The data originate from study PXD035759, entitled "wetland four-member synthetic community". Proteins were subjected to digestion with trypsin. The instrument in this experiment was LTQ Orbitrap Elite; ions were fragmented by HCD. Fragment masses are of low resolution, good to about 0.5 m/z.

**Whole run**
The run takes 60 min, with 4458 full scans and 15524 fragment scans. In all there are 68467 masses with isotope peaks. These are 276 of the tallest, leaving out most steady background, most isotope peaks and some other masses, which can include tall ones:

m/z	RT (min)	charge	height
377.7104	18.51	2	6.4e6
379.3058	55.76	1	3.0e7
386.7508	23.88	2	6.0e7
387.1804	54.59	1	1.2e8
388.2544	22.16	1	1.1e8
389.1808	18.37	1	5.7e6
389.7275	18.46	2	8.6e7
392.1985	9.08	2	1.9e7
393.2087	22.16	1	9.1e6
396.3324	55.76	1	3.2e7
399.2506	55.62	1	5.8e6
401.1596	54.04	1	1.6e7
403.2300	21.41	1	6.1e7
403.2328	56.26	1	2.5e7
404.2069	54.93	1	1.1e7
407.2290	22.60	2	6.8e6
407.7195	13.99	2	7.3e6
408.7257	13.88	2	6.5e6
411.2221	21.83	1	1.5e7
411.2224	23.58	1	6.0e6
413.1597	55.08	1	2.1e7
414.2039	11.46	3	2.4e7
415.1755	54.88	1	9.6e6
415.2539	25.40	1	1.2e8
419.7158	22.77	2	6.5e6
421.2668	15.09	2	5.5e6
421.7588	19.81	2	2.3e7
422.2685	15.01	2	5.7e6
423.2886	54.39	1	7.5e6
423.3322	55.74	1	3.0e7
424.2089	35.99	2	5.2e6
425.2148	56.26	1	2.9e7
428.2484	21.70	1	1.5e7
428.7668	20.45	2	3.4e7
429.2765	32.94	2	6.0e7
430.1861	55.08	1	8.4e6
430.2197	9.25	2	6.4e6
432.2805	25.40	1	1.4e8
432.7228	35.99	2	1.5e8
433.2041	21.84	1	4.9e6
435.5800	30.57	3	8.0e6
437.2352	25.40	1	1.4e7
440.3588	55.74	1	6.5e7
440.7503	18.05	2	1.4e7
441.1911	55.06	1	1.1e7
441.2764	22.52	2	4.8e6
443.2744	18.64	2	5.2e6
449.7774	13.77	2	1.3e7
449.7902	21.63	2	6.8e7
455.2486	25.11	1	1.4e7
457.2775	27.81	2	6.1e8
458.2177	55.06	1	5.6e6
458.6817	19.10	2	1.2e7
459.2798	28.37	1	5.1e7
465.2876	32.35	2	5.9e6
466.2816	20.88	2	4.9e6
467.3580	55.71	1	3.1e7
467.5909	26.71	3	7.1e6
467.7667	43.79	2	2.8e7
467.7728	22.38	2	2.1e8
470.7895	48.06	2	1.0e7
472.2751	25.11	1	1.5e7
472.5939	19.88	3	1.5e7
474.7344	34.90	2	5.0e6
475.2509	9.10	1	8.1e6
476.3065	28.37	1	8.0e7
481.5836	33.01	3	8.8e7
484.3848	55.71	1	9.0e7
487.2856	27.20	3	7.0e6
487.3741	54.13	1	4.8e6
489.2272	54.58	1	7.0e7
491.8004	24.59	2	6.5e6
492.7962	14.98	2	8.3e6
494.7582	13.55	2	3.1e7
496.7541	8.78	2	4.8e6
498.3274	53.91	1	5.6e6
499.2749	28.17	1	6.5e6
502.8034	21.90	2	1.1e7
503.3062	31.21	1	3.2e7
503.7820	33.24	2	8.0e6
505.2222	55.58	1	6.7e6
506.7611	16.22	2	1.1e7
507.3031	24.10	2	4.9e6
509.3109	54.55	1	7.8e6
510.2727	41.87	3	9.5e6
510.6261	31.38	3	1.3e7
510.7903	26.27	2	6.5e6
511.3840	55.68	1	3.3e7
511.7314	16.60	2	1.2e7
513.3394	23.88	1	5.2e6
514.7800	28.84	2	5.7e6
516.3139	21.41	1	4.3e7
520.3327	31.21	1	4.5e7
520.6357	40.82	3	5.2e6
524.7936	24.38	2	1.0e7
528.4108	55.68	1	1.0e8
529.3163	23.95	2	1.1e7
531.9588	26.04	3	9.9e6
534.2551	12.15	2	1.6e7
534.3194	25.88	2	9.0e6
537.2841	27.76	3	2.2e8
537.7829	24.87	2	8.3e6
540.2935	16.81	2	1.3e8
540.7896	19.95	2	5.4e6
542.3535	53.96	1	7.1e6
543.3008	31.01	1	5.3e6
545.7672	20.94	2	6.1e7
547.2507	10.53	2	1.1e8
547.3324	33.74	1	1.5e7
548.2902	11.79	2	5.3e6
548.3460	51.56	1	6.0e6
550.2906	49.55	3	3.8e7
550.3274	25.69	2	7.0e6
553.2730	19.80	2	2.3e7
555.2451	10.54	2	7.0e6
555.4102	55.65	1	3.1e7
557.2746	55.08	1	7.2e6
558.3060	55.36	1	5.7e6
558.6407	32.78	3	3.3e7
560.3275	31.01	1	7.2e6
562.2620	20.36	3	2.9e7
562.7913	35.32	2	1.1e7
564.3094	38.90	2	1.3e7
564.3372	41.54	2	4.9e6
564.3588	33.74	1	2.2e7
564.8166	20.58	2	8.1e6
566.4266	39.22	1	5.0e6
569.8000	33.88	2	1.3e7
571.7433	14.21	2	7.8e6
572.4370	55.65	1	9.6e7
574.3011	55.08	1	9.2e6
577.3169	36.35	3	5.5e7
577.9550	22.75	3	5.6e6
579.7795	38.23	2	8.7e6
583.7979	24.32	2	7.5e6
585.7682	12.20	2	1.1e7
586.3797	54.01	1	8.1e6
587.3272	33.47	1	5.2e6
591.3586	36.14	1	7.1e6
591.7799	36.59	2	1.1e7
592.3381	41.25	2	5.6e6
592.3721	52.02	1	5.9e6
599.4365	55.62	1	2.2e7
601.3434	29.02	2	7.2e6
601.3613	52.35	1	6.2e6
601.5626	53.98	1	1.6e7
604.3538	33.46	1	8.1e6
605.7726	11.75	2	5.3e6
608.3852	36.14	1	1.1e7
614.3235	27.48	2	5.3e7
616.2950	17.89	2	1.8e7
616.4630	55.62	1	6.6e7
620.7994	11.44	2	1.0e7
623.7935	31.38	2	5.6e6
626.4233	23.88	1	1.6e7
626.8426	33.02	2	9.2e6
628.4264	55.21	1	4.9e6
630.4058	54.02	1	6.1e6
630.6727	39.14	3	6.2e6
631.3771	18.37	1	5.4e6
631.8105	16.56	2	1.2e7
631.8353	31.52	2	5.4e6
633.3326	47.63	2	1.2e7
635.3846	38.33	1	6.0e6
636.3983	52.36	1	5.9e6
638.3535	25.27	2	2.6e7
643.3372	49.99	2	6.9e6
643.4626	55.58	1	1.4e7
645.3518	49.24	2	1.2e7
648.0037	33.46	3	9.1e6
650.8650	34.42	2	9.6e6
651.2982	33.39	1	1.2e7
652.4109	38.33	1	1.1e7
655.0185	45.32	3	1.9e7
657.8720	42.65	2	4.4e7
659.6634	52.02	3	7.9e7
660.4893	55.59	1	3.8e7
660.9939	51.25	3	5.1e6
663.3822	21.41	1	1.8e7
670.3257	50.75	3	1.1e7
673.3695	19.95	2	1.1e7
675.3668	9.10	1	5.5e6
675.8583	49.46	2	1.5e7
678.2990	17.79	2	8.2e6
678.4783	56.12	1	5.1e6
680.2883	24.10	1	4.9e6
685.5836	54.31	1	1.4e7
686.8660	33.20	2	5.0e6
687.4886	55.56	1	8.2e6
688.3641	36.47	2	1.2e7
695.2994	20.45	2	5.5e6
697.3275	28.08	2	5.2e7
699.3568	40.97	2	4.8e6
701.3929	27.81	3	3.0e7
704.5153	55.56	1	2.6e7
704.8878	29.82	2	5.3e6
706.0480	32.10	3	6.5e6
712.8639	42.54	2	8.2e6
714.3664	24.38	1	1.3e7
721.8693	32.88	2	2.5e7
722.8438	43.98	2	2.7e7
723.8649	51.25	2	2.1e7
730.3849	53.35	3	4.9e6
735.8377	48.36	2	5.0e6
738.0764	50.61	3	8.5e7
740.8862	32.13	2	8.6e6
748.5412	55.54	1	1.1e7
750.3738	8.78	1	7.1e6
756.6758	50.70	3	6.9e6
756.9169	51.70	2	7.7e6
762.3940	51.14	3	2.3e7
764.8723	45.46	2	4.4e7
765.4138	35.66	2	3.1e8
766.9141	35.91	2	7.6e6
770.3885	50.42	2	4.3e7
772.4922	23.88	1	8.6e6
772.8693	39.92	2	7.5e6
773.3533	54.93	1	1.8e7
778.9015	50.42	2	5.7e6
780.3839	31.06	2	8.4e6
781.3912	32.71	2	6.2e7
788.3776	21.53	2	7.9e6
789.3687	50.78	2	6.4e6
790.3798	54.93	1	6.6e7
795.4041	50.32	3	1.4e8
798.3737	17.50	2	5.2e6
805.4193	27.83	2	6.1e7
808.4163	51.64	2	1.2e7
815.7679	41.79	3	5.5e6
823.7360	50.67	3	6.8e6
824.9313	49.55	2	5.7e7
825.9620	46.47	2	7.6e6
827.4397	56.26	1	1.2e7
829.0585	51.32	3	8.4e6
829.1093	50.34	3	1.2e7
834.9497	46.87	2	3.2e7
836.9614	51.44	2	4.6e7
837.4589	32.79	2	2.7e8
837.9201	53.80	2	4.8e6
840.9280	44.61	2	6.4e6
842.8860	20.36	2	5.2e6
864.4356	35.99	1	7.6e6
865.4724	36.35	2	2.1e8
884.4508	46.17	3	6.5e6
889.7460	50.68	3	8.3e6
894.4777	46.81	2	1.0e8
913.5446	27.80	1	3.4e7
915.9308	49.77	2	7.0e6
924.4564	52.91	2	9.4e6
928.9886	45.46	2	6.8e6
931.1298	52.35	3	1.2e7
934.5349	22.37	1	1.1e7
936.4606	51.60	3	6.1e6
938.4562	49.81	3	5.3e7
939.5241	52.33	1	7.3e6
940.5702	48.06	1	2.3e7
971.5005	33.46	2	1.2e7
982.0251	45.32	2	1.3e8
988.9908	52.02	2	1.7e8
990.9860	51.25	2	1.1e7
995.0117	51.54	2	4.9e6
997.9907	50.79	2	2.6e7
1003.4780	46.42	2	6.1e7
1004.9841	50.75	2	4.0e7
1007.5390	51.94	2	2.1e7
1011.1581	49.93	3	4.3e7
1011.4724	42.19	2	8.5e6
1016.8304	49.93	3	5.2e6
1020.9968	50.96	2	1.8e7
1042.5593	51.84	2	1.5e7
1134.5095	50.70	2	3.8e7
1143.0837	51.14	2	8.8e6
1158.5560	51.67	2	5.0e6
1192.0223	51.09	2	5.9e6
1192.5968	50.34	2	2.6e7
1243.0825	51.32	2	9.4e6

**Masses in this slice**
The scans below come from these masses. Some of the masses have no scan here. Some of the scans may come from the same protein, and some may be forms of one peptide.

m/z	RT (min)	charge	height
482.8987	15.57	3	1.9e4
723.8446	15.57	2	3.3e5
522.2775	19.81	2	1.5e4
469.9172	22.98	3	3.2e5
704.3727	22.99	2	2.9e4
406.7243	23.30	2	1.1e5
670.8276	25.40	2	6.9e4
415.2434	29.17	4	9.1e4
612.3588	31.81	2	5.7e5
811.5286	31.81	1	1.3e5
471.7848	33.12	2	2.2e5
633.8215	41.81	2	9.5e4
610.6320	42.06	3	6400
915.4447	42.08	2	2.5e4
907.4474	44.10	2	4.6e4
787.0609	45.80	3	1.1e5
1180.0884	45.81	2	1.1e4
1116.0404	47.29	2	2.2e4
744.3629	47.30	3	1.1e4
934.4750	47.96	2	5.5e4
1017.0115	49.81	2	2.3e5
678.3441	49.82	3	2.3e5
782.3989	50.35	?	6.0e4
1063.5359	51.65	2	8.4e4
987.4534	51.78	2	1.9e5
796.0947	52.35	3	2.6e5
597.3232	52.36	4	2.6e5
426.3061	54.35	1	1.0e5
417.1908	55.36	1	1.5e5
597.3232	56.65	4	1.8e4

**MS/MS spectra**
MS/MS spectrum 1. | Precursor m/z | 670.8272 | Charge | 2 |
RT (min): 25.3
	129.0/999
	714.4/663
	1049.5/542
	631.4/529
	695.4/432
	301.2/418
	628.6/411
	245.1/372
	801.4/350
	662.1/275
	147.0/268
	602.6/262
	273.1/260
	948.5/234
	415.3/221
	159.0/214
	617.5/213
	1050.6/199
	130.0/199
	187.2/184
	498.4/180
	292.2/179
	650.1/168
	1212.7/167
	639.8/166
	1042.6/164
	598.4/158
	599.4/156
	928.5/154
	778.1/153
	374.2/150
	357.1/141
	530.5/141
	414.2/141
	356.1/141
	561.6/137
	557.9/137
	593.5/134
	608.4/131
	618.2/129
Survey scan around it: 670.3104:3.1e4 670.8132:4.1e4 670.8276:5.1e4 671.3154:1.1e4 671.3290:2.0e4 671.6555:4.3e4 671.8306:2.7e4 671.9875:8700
Possible identities:
1) KYTFSPSDNPGK: near certain
From: GerMN domain-containing protein (Ccel_2460, B8I624)
Explained peaks:
147.0 → y1
301.2 → y3
415.3 → y4
530.5 → y5
714.4 → y7
801.4 → y8
948.5 → y9
1049.5 → y10
1212.7 → y11
292.2 → b2
129.0 → y1-H2O
187.2 → y2-NH3
662.1 → parent-H2O^2
1050.6 → y10 iso1

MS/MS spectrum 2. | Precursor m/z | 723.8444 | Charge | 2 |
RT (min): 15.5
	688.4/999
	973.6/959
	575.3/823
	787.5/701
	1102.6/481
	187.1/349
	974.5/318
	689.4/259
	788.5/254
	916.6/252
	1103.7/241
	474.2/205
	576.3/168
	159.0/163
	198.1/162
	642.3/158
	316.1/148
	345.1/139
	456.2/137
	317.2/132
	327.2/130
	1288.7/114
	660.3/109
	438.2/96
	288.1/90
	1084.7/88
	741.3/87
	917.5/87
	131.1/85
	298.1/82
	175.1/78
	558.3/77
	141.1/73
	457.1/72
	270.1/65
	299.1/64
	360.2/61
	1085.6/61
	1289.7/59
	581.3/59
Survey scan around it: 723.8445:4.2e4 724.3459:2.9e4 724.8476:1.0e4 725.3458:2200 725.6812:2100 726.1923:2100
Possible identities:
1) GTGEEGEVITNNAR: near certain
From: DNA ligase (ligA, B8I3I1)
Explained peaks:
175.1 → y1
360.2 → y3
575.3 → y5
688.4 → y6
787.5 → y7
916.6 → y8
973.6 → y9
1102.6 → y10
1288.7 → y12
159.0 → b2
345.1 → b4
660.3 → b7
558.3 → y5-NH3
141.1 → b2-H2O
198.1 → b3-H2O
327.2 → b4-H2O
456.2 → b5-H2O
642.3 → b7-H2O
741.3 → b8-H2O
131.1 → a2
474.2 → b5 or y4
576.3 → y5 iso1
689.4 → y6 iso1
788.5 → y7 iso1
917.5 → y8 iso1
974.5 → y9 iso1
1103.7 → y10 iso1
1289.7 → y12 iso1

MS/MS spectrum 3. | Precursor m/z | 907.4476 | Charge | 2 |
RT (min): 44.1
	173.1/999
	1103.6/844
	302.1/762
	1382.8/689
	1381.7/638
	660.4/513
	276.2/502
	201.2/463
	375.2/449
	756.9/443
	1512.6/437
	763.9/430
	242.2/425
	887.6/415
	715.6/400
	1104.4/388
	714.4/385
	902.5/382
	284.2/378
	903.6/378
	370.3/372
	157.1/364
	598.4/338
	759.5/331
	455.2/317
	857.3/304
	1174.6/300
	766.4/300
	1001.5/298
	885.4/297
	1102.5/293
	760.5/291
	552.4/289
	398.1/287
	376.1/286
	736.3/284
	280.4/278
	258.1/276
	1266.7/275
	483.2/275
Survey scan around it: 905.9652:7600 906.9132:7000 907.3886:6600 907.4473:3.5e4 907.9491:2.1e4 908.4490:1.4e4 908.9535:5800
Possible identities:
1) SITMDYSEQVTAIVEK: near certain
From: Uncharacterized protein (Ccel_3122, B8I087)
Explained peaks:
276.2 → y2
375.2 → y3
660.4 → y6
759.5 → y7
887.6 → y8
1103.6 → y10
552.4 → y10^2
1266.7 → y11
1381.7 → y12
1512.6 → y13
756.9 → y13^2
201.2 → b2
302.1 → b3
258.1 → y2-H2O
284.2 → b3-H2O
173.1 → a2
1104.4 → y10 iso1
1382.8 → y12 iso1

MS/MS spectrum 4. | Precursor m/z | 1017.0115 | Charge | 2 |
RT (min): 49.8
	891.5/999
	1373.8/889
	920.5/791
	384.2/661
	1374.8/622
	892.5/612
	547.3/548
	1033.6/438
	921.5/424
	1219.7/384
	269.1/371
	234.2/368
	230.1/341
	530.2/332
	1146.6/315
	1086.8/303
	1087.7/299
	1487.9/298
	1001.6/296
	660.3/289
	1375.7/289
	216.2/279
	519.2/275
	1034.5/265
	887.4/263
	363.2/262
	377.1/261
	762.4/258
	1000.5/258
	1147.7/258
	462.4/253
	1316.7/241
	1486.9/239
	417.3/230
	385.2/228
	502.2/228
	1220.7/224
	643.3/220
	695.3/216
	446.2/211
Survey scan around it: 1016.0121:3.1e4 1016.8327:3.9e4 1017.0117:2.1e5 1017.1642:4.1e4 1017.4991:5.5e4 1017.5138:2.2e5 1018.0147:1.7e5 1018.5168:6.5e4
Possible identities:
1) PGNDYIGGLLLGTGQDVESK: near certain
From: Phage major tail protein, TP901-1 family (Ccel_3038, B8I8Z8)
Explained peaks:
234.2 → y2
363.2 → y3
462.4 → y4
762.4 → y7
920.5 → y9
1033.6 → y10
1146.6 → y11
1316.7 → y13
1373.8 → y14
1486.9 → y15
269.1 → b3
384.2 → b4
547.3 → b5
660.3 → b6
887.4 → b9
1000.5 → b10
216.2 → y2-H2O
530.2 → b5-NH3
643.3 → b6-NH3
519.2 → a5
385.2 → b4 iso1
921.5 → y9 iso1
1034.5 → y10 iso1
1147.7 → y11 iso1
1374.8 → y14 iso1

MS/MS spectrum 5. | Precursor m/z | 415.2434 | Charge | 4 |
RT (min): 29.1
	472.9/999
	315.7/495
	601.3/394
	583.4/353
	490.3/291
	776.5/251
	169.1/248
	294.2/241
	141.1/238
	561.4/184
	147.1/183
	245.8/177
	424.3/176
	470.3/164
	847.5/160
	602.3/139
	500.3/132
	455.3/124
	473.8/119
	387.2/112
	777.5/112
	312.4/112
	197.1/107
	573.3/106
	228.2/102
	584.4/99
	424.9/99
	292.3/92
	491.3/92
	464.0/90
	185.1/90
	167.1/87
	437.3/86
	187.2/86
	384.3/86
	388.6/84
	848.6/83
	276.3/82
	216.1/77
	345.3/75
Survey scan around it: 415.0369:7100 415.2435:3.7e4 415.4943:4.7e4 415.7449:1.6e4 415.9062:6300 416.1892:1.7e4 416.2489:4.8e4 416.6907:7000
Possible identities: no peptide assigned

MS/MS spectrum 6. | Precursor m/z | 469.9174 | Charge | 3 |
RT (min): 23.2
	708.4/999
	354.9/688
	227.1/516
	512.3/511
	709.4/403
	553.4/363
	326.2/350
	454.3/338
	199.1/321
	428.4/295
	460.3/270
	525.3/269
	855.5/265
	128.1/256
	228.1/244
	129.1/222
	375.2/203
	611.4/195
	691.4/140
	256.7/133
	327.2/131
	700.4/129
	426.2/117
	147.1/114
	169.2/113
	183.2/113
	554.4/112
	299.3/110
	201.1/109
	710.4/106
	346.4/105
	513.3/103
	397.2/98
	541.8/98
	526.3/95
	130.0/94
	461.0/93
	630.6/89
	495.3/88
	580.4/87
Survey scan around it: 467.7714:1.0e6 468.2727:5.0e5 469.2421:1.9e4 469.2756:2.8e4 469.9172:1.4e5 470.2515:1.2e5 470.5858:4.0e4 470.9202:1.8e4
Possible identities:
1) PEVAGVFPVHNNK: near certain
From: Phage major tail protein, TP901-1 family (Ccel_3038, B8I8Z8)
Explained peaks:
147.1 → y1
375.2 → y3
512.3 → y4
256.7 → y4^2
611.4 → y5
708.4 → y6
354.9 → y6^2
855.5 → y7
428.4 → y7^2
541.8 → y10^2
227.1 → b2
326.2 → b3
397.2 → b4
454.3 → b5
553.4 → b6
700.4 → b7
495.3 → y4-NH3
691.4 → y6-NH3
199.1 → a2
426.2 → a5
513.3 → y4 iso1
554.4 → b6 iso1
709.4 → y6 iso1

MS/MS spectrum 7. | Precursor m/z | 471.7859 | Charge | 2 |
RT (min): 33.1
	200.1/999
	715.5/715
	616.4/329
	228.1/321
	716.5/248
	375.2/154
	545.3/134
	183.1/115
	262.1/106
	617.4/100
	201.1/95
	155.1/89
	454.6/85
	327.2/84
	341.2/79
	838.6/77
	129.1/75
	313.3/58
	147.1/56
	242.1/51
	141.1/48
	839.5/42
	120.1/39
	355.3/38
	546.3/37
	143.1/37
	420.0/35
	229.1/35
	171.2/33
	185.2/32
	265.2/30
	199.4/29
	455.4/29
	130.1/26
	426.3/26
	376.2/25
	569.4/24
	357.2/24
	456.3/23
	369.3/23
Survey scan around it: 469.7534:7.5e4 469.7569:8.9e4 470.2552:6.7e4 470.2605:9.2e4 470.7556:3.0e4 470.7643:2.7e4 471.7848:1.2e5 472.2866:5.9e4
Possible identities:
1) NIVAGILDK: very likely
From: ROK family protein (Ccel_0700, B8I7S2)
Explained peaks:
147.1 → y1
262.1 → y2
375.2 → y3
545.3 → y5
616.4 → y6
715.5 → y7
228.1 → b2
327.2 → b3
129.1 → y1-H2O
357.2 → y3-H2O
200.1 → a2
376.2 → y3 iso1
546.3 → y5 iso1
617.4 → y6 iso1
716.5 → y7 iso1

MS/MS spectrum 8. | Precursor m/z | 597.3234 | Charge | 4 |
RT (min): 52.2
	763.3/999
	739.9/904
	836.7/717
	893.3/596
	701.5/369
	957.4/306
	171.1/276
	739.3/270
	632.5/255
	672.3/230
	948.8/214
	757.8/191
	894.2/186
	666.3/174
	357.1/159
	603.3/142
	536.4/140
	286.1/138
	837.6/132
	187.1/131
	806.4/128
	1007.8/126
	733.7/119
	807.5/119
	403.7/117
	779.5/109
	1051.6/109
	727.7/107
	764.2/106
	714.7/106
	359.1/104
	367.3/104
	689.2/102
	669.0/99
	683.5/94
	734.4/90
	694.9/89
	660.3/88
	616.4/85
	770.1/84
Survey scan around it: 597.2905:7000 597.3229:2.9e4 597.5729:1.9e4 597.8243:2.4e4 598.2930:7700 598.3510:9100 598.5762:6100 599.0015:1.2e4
Possible identities:
1) VADSTQIDEEKVKDVLEQLVK: near certain
From: Uncharacterized protein (Ccel_3122, B8I087)
Explained peaks:
359.1 → y3
616.4 → y5
836.7 → y14^2
893.3 → y15^2
957.4 → y16^2
1007.8 → y17^2
672.3 → y17^3
701.5 → y18^3
763.3 → y20^3
171.1 → b2
286.1 → b3
770.1 → y13-H2O^2
714.7 → y12^2 or b19^3

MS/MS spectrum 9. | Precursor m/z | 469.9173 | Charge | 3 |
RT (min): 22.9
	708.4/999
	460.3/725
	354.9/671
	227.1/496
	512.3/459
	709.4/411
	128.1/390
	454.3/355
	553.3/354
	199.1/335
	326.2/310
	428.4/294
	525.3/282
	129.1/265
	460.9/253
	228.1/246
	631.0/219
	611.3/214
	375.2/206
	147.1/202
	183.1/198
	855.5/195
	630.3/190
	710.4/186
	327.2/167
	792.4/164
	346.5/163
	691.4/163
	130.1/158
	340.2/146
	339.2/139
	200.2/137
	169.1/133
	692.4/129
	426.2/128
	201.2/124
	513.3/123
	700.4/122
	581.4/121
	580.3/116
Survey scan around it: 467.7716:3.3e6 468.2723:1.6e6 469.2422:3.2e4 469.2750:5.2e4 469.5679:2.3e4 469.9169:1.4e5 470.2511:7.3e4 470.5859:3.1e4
The same precursor as scan 6 and at about the same time. Recurring here: scan 6's y1, y3, y4, y5, y6, y6^2, y7 and y7^2.
Possible identities:
1) PEVAGVFPVHNNK: near certain
From: Phage major tail protein, TP901-1 family (Ccel_3038, B8I8Z8)
Explained peaks:
147.1 → y1
375.2 → y3
512.3 → y4
611.3 → y5
708.4 → y6
354.9 → y6^2
855.5 → y7
428.4 → y7^2
227.1 → b2
326.2 → b3
454.3 → b5
553.3 → b6
700.4 → b7
691.4 → y6-NH3
199.1 → a2
426.2 → a5
513.3 → y4 iso1
709.4 → y6 iso1

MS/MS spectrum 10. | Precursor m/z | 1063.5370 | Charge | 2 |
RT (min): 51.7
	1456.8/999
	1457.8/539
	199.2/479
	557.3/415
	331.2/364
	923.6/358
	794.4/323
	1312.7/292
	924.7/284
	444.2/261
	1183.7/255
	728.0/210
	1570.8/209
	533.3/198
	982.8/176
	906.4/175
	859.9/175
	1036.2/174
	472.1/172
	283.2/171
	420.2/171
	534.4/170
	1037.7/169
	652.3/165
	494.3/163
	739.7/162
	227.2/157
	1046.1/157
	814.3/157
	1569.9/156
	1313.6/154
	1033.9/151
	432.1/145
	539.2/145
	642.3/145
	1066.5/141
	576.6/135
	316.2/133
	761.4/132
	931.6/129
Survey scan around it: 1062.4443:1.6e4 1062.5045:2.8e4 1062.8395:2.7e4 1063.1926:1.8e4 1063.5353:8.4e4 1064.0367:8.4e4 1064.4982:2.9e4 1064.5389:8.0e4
Possible identities:
1) LLSDQIGSEFIEGGFLSADK: near certain
From: DUF3137 domain-containing protein (Ccel_0847, B8I8I9)
Explained peaks:
420.2 → y4
533.3 → y5
794.4 → y8
923.6 → y9
1183.7 → y11
1312.7 → y12
1456.8 → y14
1569.9 → y15
227.2 → b2
557.3 → b5
814.3 → b8
316.2 → y3-NH3
906.4 → y9-NH3
539.2 → b5-H2O
652.3 → b6-H2O
199.2 → a2
642.3 → a6
1313.6 → y12 iso1
1457.8 → y14 iso1

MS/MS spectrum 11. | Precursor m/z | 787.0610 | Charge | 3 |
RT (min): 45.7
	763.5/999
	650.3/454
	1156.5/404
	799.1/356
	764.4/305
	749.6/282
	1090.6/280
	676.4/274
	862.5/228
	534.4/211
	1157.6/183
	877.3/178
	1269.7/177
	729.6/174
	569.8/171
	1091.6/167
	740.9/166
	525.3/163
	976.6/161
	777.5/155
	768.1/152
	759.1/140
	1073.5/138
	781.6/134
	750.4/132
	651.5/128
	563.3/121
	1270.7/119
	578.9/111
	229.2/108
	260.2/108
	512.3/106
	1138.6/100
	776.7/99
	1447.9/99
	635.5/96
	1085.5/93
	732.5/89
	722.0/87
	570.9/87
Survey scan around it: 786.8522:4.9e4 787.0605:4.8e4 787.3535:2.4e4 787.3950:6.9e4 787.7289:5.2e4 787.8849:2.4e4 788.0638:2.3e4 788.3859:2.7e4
Possible identities:
1) KLYETDM(ox)TSAINNVLSSTDIK: near certain
From: GerMN domain-containing protein (Ccel_2460, B8I624)
Explained peaks:
260.2 → y2
563.3 → y5
650.3 → y6
763.5 → y7
862.5 → y8
976.6 → y9
1090.6 → y10
534.4 → b4
1085.5 → b9
1156.5 → b10
578.9 → b10^2
1269.7 → b11
749.6 → b13^2
799.1 → b14^2
1138.6 → b10-H2O
569.8 → b10-H2O^2
635.5 → b11^2 or b5
651.5 → y6 iso1
764.4 → y7 iso1
1091.6 → y10 iso1
1157.6 → b10 iso1
1270.7 → b11 iso1

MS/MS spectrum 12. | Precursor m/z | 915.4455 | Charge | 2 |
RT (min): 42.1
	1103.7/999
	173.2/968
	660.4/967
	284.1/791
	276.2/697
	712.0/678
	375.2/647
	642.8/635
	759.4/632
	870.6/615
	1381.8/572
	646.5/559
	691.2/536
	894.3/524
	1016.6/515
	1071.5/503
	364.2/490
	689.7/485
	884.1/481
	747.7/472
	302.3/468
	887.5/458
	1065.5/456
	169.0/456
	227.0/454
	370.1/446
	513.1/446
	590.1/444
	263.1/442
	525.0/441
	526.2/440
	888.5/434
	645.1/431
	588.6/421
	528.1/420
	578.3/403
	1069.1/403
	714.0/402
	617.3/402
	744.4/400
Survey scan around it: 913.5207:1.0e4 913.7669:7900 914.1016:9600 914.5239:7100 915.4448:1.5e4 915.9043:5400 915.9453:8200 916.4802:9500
Compared with scan 3, the neutral mass is about 16.00 Da heavier. Recurring here: that scan's b3, y2, y3, y6, y7, y8, y10 and y12.
Possible identities:
1) SITM(ox)DYSEQVTAIVEK: near certain
From: Uncharacterized protein (Ccel_3122, B8I087)
Explained peaks:
276.2 → y2
375.2 → y3
660.4 → y6
759.4 → y7
887.5 → y8
1016.6 → y9
1103.7 → y10
1381.8 → y12
302.3 → b3
1071.5 → b9
173.2 → a2

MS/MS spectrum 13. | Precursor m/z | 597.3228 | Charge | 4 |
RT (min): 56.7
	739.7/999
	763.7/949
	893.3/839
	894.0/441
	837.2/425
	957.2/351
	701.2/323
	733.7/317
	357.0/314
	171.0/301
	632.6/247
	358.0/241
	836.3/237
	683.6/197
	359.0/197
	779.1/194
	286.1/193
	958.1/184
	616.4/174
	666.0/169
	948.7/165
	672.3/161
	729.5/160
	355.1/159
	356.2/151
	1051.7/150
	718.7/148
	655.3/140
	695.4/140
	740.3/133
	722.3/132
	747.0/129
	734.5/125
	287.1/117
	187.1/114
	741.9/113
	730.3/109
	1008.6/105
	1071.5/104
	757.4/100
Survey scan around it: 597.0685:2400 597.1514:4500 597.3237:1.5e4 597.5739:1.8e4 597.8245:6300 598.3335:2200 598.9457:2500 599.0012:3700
Same precursor as scan 8, but 5 min later. Shared peaks include scan 8's b2, b3, y5, y14^2, y15^2, y16^2, y17^3 and y18^3.
Possible identities:
1) VADSTQIDEEKVKDVLEQLVK: near certain
From: Uncharacterized protein (Ccel_3122, B8I087)
Explained peaks:
616.4 → y5
729.5 → y6
779.1 → y13^2
836.3 → y14^2
893.3 → y15^2
957.2 → y16^2
672.3 → y17^3
701.2 → y18^3
739.7 → y19^3
171.0 → b2
286.1 → b3
722.3 → b13^2
355.1 → b4-H2O
1071.5 → y9 or b19^2

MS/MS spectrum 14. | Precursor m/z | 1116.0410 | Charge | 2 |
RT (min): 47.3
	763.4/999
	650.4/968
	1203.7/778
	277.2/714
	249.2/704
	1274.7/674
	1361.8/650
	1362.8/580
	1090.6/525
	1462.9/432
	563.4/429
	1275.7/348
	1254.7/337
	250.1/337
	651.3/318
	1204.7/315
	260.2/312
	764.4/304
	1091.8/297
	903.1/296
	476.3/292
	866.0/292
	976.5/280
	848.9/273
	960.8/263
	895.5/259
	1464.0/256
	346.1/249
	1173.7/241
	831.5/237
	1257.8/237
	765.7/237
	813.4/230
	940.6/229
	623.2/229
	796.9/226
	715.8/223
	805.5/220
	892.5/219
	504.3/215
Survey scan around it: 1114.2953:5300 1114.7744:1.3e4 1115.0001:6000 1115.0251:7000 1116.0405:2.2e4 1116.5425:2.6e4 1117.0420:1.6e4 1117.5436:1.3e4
Relative to scan 11, the neutral mass is about 128.09 Da lighter. The peaks in common include that scan's y2, y5, y6, y7, y9 and y10.
Possible identities:
1) LYETDM(ox)TSAINNVLSSTDIK: near certain
From: GerMN domain-containing protein (Ccel_2460, B8I624)
Explained peaks:
260.2 → y2
476.3 → y4
563.4 → y5
650.4 → y6
763.4 → y7
976.5 → y9
1090.6 → y10
1203.7 → y11
1274.7 → y12
1361.8 → y13
1462.9 → y14
805.5 → y15^2
277.2 → b2
1257.8 → y12-NH3
249.2 → a2
651.3 → y6 iso1
764.4 → y7 iso1
1091.8 → y10 iso1
1204.7 → y11 iso1
1275.7 → y12 iso1
1362.8 → y13 iso1
1464.0 → y14 iso1

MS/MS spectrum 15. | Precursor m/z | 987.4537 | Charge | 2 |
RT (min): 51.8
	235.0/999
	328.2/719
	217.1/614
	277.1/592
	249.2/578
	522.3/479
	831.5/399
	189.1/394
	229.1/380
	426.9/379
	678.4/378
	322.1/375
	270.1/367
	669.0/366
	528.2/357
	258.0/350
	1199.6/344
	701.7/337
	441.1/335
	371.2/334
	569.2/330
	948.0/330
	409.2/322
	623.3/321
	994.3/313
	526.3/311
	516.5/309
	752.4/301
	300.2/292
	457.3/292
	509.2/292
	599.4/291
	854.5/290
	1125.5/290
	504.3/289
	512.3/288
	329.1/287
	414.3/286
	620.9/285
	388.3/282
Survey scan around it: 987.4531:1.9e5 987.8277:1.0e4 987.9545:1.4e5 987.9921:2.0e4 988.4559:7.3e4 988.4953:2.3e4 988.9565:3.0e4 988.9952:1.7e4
Possible identities:
1) LYETDMTSAINNVLSSTD: very likely
From: GerMN domain-containing protein (Ccel_2460, B8I624)
Explained peaks:
235.0 → y2
322.1 → y3
409.2 → y4
522.3 → y5
277.1 → b2
854.5 → b7
1125.5 → b10
504.3 → y5-H2O
388.3 → b3-H2O
249.2 → a2

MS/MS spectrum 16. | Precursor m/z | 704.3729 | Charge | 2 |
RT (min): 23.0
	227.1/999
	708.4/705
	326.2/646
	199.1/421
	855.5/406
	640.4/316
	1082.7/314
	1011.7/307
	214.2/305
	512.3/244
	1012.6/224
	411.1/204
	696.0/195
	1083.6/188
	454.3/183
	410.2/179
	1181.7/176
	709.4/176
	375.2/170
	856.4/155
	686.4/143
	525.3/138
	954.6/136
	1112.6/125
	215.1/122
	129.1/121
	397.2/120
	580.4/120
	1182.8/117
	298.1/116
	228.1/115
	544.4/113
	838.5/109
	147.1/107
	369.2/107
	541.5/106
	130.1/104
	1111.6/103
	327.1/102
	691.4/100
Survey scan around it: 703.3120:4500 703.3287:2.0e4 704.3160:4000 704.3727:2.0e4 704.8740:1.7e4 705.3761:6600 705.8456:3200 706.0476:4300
The same neutral mass as scan 6, in a different charge state and at about the same time. Recurring here: that scan's b3, b4, b5, y1, y3, y4, y6 and y7.
Possible identities:
1) PEVAGVFPVHNNK: near certain
From: Phage major tail protein, TP901-1 family (Ccel_3038, B8I8Z8)
Explained peaks:
147.1 → y1
375.2 → y3
512.3 → y4
708.4 → y6
855.5 → y7
954.6 → y8
1011.7 → y9
1082.7 → y10
1181.7 → y11
227.1 → b2
326.2 → b3
397.2 → b4
454.3 → b5
129.1 → y1-H2O
691.4 → y6-NH3
838.5 → y7-NH3
199.1 → a2
298.1 → a3
369.2 → a4
709.4 → y6 iso1
856.4 → y7 iso1
1012.6 → y9 iso1
1083.6 → y10 iso1
1182.8 → y11 iso1

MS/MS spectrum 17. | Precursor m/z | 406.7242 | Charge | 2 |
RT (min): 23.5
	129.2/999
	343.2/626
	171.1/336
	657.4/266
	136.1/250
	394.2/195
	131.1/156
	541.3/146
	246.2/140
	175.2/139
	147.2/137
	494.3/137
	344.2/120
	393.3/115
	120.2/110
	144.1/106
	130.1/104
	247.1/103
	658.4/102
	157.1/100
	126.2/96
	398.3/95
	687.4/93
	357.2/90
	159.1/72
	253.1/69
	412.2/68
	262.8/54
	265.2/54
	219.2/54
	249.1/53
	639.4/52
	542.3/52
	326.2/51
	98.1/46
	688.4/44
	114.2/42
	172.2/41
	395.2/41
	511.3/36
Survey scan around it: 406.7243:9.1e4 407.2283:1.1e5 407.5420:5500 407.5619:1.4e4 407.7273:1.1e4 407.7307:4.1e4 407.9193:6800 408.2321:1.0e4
Possible identities: no peptide assigned

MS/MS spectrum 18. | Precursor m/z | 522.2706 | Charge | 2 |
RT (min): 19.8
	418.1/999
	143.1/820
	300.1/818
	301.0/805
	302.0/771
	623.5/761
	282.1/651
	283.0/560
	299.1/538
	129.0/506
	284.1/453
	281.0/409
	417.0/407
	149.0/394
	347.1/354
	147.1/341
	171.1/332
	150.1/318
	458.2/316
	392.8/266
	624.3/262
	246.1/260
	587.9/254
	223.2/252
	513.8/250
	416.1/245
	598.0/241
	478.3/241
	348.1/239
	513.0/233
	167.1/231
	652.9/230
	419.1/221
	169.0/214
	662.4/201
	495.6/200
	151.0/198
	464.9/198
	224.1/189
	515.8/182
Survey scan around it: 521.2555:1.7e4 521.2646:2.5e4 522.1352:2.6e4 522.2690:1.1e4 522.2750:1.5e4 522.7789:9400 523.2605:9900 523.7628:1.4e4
Possible identities: no peptide assigned

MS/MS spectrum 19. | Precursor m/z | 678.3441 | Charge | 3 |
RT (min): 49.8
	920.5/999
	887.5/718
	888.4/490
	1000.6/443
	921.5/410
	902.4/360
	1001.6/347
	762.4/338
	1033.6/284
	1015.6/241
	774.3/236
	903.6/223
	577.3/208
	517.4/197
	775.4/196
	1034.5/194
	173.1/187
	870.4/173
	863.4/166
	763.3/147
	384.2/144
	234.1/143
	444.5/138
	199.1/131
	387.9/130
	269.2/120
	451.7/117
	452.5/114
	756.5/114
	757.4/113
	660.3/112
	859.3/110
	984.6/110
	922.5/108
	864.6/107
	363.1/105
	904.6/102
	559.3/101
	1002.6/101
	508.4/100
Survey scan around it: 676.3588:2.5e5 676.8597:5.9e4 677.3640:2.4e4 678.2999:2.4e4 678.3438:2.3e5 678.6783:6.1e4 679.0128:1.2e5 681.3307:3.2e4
The same neutral mass as scan 4, at another charge and at about the same time. Recurring here: that scan's b6, b9, b10, y2, y3, y7, y9 and y10.
Possible identities:
1) PGNDYIGGLLLGTGQDVESK: near certain
From: Phage major tail protein, TP901-1 family (Ccel_3038, B8I8Z8)
Explained peaks:
234.1 → y2
363.1 → y3
577.3 → y5
762.4 → y7
863.4 → y8
920.5 → y9
1033.6 → y10
517.4 → y10^2
269.2 → b3
384.2 → b4
660.3 → b6
774.3 → b8
887.5 → b9
1000.6 → b10
559.3 → y5-H2O
902.4 → y9-H2O
508.4 → y10-H2O^2
870.4 → b9-NH3
763.3 → y7 iso1
864.6 → y8 iso1
888.4 → b9 iso1
903.6 → y9-H2O iso1
921.5 → y9 iso1
1001.6 → b10 iso1
1034.5 → y10 iso1

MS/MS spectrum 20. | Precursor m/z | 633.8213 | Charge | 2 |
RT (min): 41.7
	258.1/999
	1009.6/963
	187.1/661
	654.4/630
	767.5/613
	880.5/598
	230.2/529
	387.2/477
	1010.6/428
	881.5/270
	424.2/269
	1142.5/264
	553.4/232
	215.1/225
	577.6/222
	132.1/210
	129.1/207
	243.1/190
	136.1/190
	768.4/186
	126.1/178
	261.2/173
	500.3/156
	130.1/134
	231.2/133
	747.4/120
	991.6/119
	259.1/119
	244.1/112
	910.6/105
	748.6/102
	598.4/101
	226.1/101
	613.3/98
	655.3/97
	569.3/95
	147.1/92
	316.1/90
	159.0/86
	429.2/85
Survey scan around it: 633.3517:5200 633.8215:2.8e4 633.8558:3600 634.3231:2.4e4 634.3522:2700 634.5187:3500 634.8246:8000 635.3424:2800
Possible identities:
1) AWELLTEYNK: near certain
From: Metal dependent phophohydrolase (Ccel_3184, B8I0E8)
Explained peaks:
147.1 → y1
261.2 → y2
424.2 → y3
553.4 → y4
654.4 → y5
767.5 → y6
880.5 → y7
1009.6 → y8
598.4 → y9^2
258.1 → b2
387.2 → b3
500.3 → b4
613.3 → b5
129.1 → y1-H2O
243.1 → y2-H2O
991.6 → y8-H2O
230.2 → a2
136.1 → imm Y
159.0 → imm W
655.3 → y5 iso1
768.4 → y6 iso1
881.5 → y7 iso1
1010.6 → y8 iso1

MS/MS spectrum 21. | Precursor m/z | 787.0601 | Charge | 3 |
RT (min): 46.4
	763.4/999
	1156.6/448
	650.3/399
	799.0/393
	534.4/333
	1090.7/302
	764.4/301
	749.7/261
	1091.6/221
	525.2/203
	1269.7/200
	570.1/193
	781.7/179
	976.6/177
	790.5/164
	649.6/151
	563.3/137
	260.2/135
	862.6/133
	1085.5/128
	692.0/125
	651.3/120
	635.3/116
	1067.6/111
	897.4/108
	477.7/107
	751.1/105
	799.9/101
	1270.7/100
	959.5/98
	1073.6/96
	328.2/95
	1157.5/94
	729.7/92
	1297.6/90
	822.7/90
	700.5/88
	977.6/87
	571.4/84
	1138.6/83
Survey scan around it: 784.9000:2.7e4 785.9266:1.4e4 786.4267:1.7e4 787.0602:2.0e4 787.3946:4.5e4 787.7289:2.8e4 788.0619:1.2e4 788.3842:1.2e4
Same precursor as scan 11. Recurring here: scan 11's b14^2, y2, y5, y6, y7, y8, y9 and y10.
Possible identities:
1) KLYETDM(ox)TSAINNVLSSTDIK: near certain
From: GerMN domain-containing protein (Ccel_2460, B8I624)
Explained peaks:
260.2 → y2
563.3 → y5
650.3 → y6
763.4 → y7
862.6 → y8
976.6 → y9
1090.7 → y10
534.4 → b4
897.4 → b7
1085.5 → b9
1156.6 → b10
1269.7 → b11
749.7 → b13^2
799.0 → b14^2
959.5 → y9-NH3
1073.6 → y10-NH3
1067.6 → b9-H2O
635.3 → b5 or b11^2
651.3 → y6 iso1
764.4 → y7 iso1
977.6 → y9 iso1
1091.6 → y10 iso1
1157.5 → b10 iso1
1270.7 → b11 iso1

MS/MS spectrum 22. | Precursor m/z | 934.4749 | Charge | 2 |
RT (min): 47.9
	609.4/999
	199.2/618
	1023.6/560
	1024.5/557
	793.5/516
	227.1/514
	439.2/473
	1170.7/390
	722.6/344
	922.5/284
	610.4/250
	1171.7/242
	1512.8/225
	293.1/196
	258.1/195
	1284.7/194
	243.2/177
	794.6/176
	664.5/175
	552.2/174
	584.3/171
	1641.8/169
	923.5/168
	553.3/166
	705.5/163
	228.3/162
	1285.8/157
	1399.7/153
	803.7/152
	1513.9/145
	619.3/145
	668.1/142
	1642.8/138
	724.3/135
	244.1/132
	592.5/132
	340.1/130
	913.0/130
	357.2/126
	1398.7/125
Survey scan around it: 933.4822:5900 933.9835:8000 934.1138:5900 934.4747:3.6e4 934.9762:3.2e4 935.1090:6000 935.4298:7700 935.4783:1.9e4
Possible identities:
1) ILENNNFTEAIGLYEK: near certain
From: Copper amine oxidase domain protein (Ccel_2335, B8I5D5)
Explained peaks:
439.2 → y3
552.2 → y4
609.4 → y5
722.6 → y6
793.5 → y7
922.5 → y8
1023.6 → y9
1170.7 → y10
1284.7 → y11
1398.7 → y12
1512.8 → y13
1641.8 → y14
227.1 → b2
584.3 → b5
258.1 → y2-H2O
199.2 → a2
610.4 → y5 iso1
794.6 → y7 iso1
923.5 → y8 iso1
1171.7 → y10 iso1
1285.8 → y11 iso1
1513.9 → y13 iso1
1642.8 → y14 iso1

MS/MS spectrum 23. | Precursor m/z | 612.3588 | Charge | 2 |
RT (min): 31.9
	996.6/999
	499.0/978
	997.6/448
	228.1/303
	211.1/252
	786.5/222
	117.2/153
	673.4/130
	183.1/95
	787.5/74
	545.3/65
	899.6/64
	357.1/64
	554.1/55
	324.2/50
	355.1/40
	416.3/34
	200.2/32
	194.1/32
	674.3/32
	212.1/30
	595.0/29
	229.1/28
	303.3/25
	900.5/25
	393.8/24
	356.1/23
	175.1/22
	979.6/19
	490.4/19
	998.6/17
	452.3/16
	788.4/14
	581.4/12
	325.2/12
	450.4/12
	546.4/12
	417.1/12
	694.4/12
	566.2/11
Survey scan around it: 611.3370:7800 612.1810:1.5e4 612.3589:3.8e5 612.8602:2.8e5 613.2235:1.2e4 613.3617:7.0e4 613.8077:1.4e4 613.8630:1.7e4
Possible identities:
1) VQPLLQEIQR: near certain
From: 60 kDa inner membrane insertion protein (Ccel_3488, B8I2B2)
Explained peaks:
175.1 → y1
303.3 → y2
416.3 → y3
545.3 → y4
673.4 → y5
786.5 → y6
393.8 → y6^2
899.6 → y7
996.6 → y8
499.0 → y8^2
228.1 → b2
211.1 → b2-NH3
200.2 → a2
546.4 → y4 iso1
674.3 → y5 iso1
787.5 → y6 iso1
900.5 → y7 iso1
997.6 → y8 iso1

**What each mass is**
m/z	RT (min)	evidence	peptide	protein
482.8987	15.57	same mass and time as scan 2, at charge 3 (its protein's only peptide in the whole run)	GTGEEGEVITNNAR	ligA (rests on one peptide)
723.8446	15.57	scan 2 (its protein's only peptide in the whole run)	GTGEEGEVITNNAR	ligA (rests on one peptide)
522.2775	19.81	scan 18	unassigned	-
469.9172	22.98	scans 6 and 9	PEVAGVFPVHNNK	Phage major tail protein, TP901-1 family (B8I8Z8)
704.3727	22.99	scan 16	PEVAGVFPVHNNK	Phage major tail protein, TP901-1 family (B8I8Z8)
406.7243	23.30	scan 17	unassigned	-
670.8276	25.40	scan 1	KYTFSPSDNPGK	GerMN domain-containing protein (B8I624)
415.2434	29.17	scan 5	unassigned	-
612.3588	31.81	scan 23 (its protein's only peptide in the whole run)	VQPLLQEIQR	60 kDa inner membrane insertion protein (B8I2B2) (rests on one peptide)
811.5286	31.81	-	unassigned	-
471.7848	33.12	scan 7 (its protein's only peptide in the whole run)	NIVAGILDK	ROK family protein (B8I7S2) (rests on one peptide)
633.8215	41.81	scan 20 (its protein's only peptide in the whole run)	AWELLTEYNK	Metal dependent phophohydrolase (B8I0E8) (rests on one peptide)
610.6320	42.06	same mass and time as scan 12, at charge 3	SITM(ox)DYSEQVTAIVEK	Uncharacterized protein (B8I087)
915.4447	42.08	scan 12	SITM(ox)DYSEQVTAIVEK	Uncharacterized protein (B8I087)
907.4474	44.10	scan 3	SITMDYSEQVTAIVEK	Uncharacterized protein (B8I087)
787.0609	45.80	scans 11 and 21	KLYETDM(ox)TSAINNVLSSTDIK	GerMN domain-containing protein (B8I624)
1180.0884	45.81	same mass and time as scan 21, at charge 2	KLYETDM(ox)TSAINNVLSSTDIK	GerMN domain-containing protein (B8I624)
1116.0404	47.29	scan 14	LYETDM(ox)TSAINNVLSSTDIK	GerMN domain-containing protein (B8I624)
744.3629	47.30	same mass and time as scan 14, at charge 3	LYETDM(ox)TSAINNVLSSTDIK	GerMN domain-containing protein (B8I624)
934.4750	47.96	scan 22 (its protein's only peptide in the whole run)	ILENNNFTEAIGLYEK	Copper amine oxidase domain protein (B8I5D5) (rests on one peptide)
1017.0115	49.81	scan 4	PGNDYIGGLLLGTGQDVESK	Phage major tail protein, TP901-1 family (B8I8Z8)
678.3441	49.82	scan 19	PGNDYIGGLLLGTGQDVESK	Phage major tail protein, TP901-1 family (B8I8Z8)
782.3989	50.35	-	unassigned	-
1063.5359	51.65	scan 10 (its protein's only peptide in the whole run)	LLSDQIGSEFIEGGFLSADK	DUF3137 domain-containing protein (B8I8I9) (rests on one peptide)
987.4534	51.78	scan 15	LYETDMTSAINNVLSSTD	GerMN domain-containing protein (B8I624)
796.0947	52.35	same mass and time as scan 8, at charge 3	VADSTQIDEEKVKDVLEQLVK	Uncharacterized protein (B8I087)
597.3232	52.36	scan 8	VADSTQIDEEKVKDVLEQLVK	Uncharacterized protein (B8I087)
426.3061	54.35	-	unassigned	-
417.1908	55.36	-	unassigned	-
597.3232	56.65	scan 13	VADSTQIDEEKVKDVLEQLVK	Uncharacterized protein (B8I087)

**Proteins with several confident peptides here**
- Scans 1, 11, 14, 15 and 21: 4 peptides of GerMN domain-containing protein (Ccel_2460, B8I624). These scans cover residues 100-120 and 199-210 of its 215 residues.
- Scans 3, 8, 12 and 13: 2 peptides of Uncharacterized protein (Ccel_3122, B8I087). These scans cover residues 42-62 and 65-80 of its 189 residues.
- Scans 4, 6, 9, 16 and 19: 2 peptides of Phage major tail protein, TP901-1 family (Ccel_3038, B8I8Z8). These scans cover residues 2-14 and 80-99 of its 150 residues.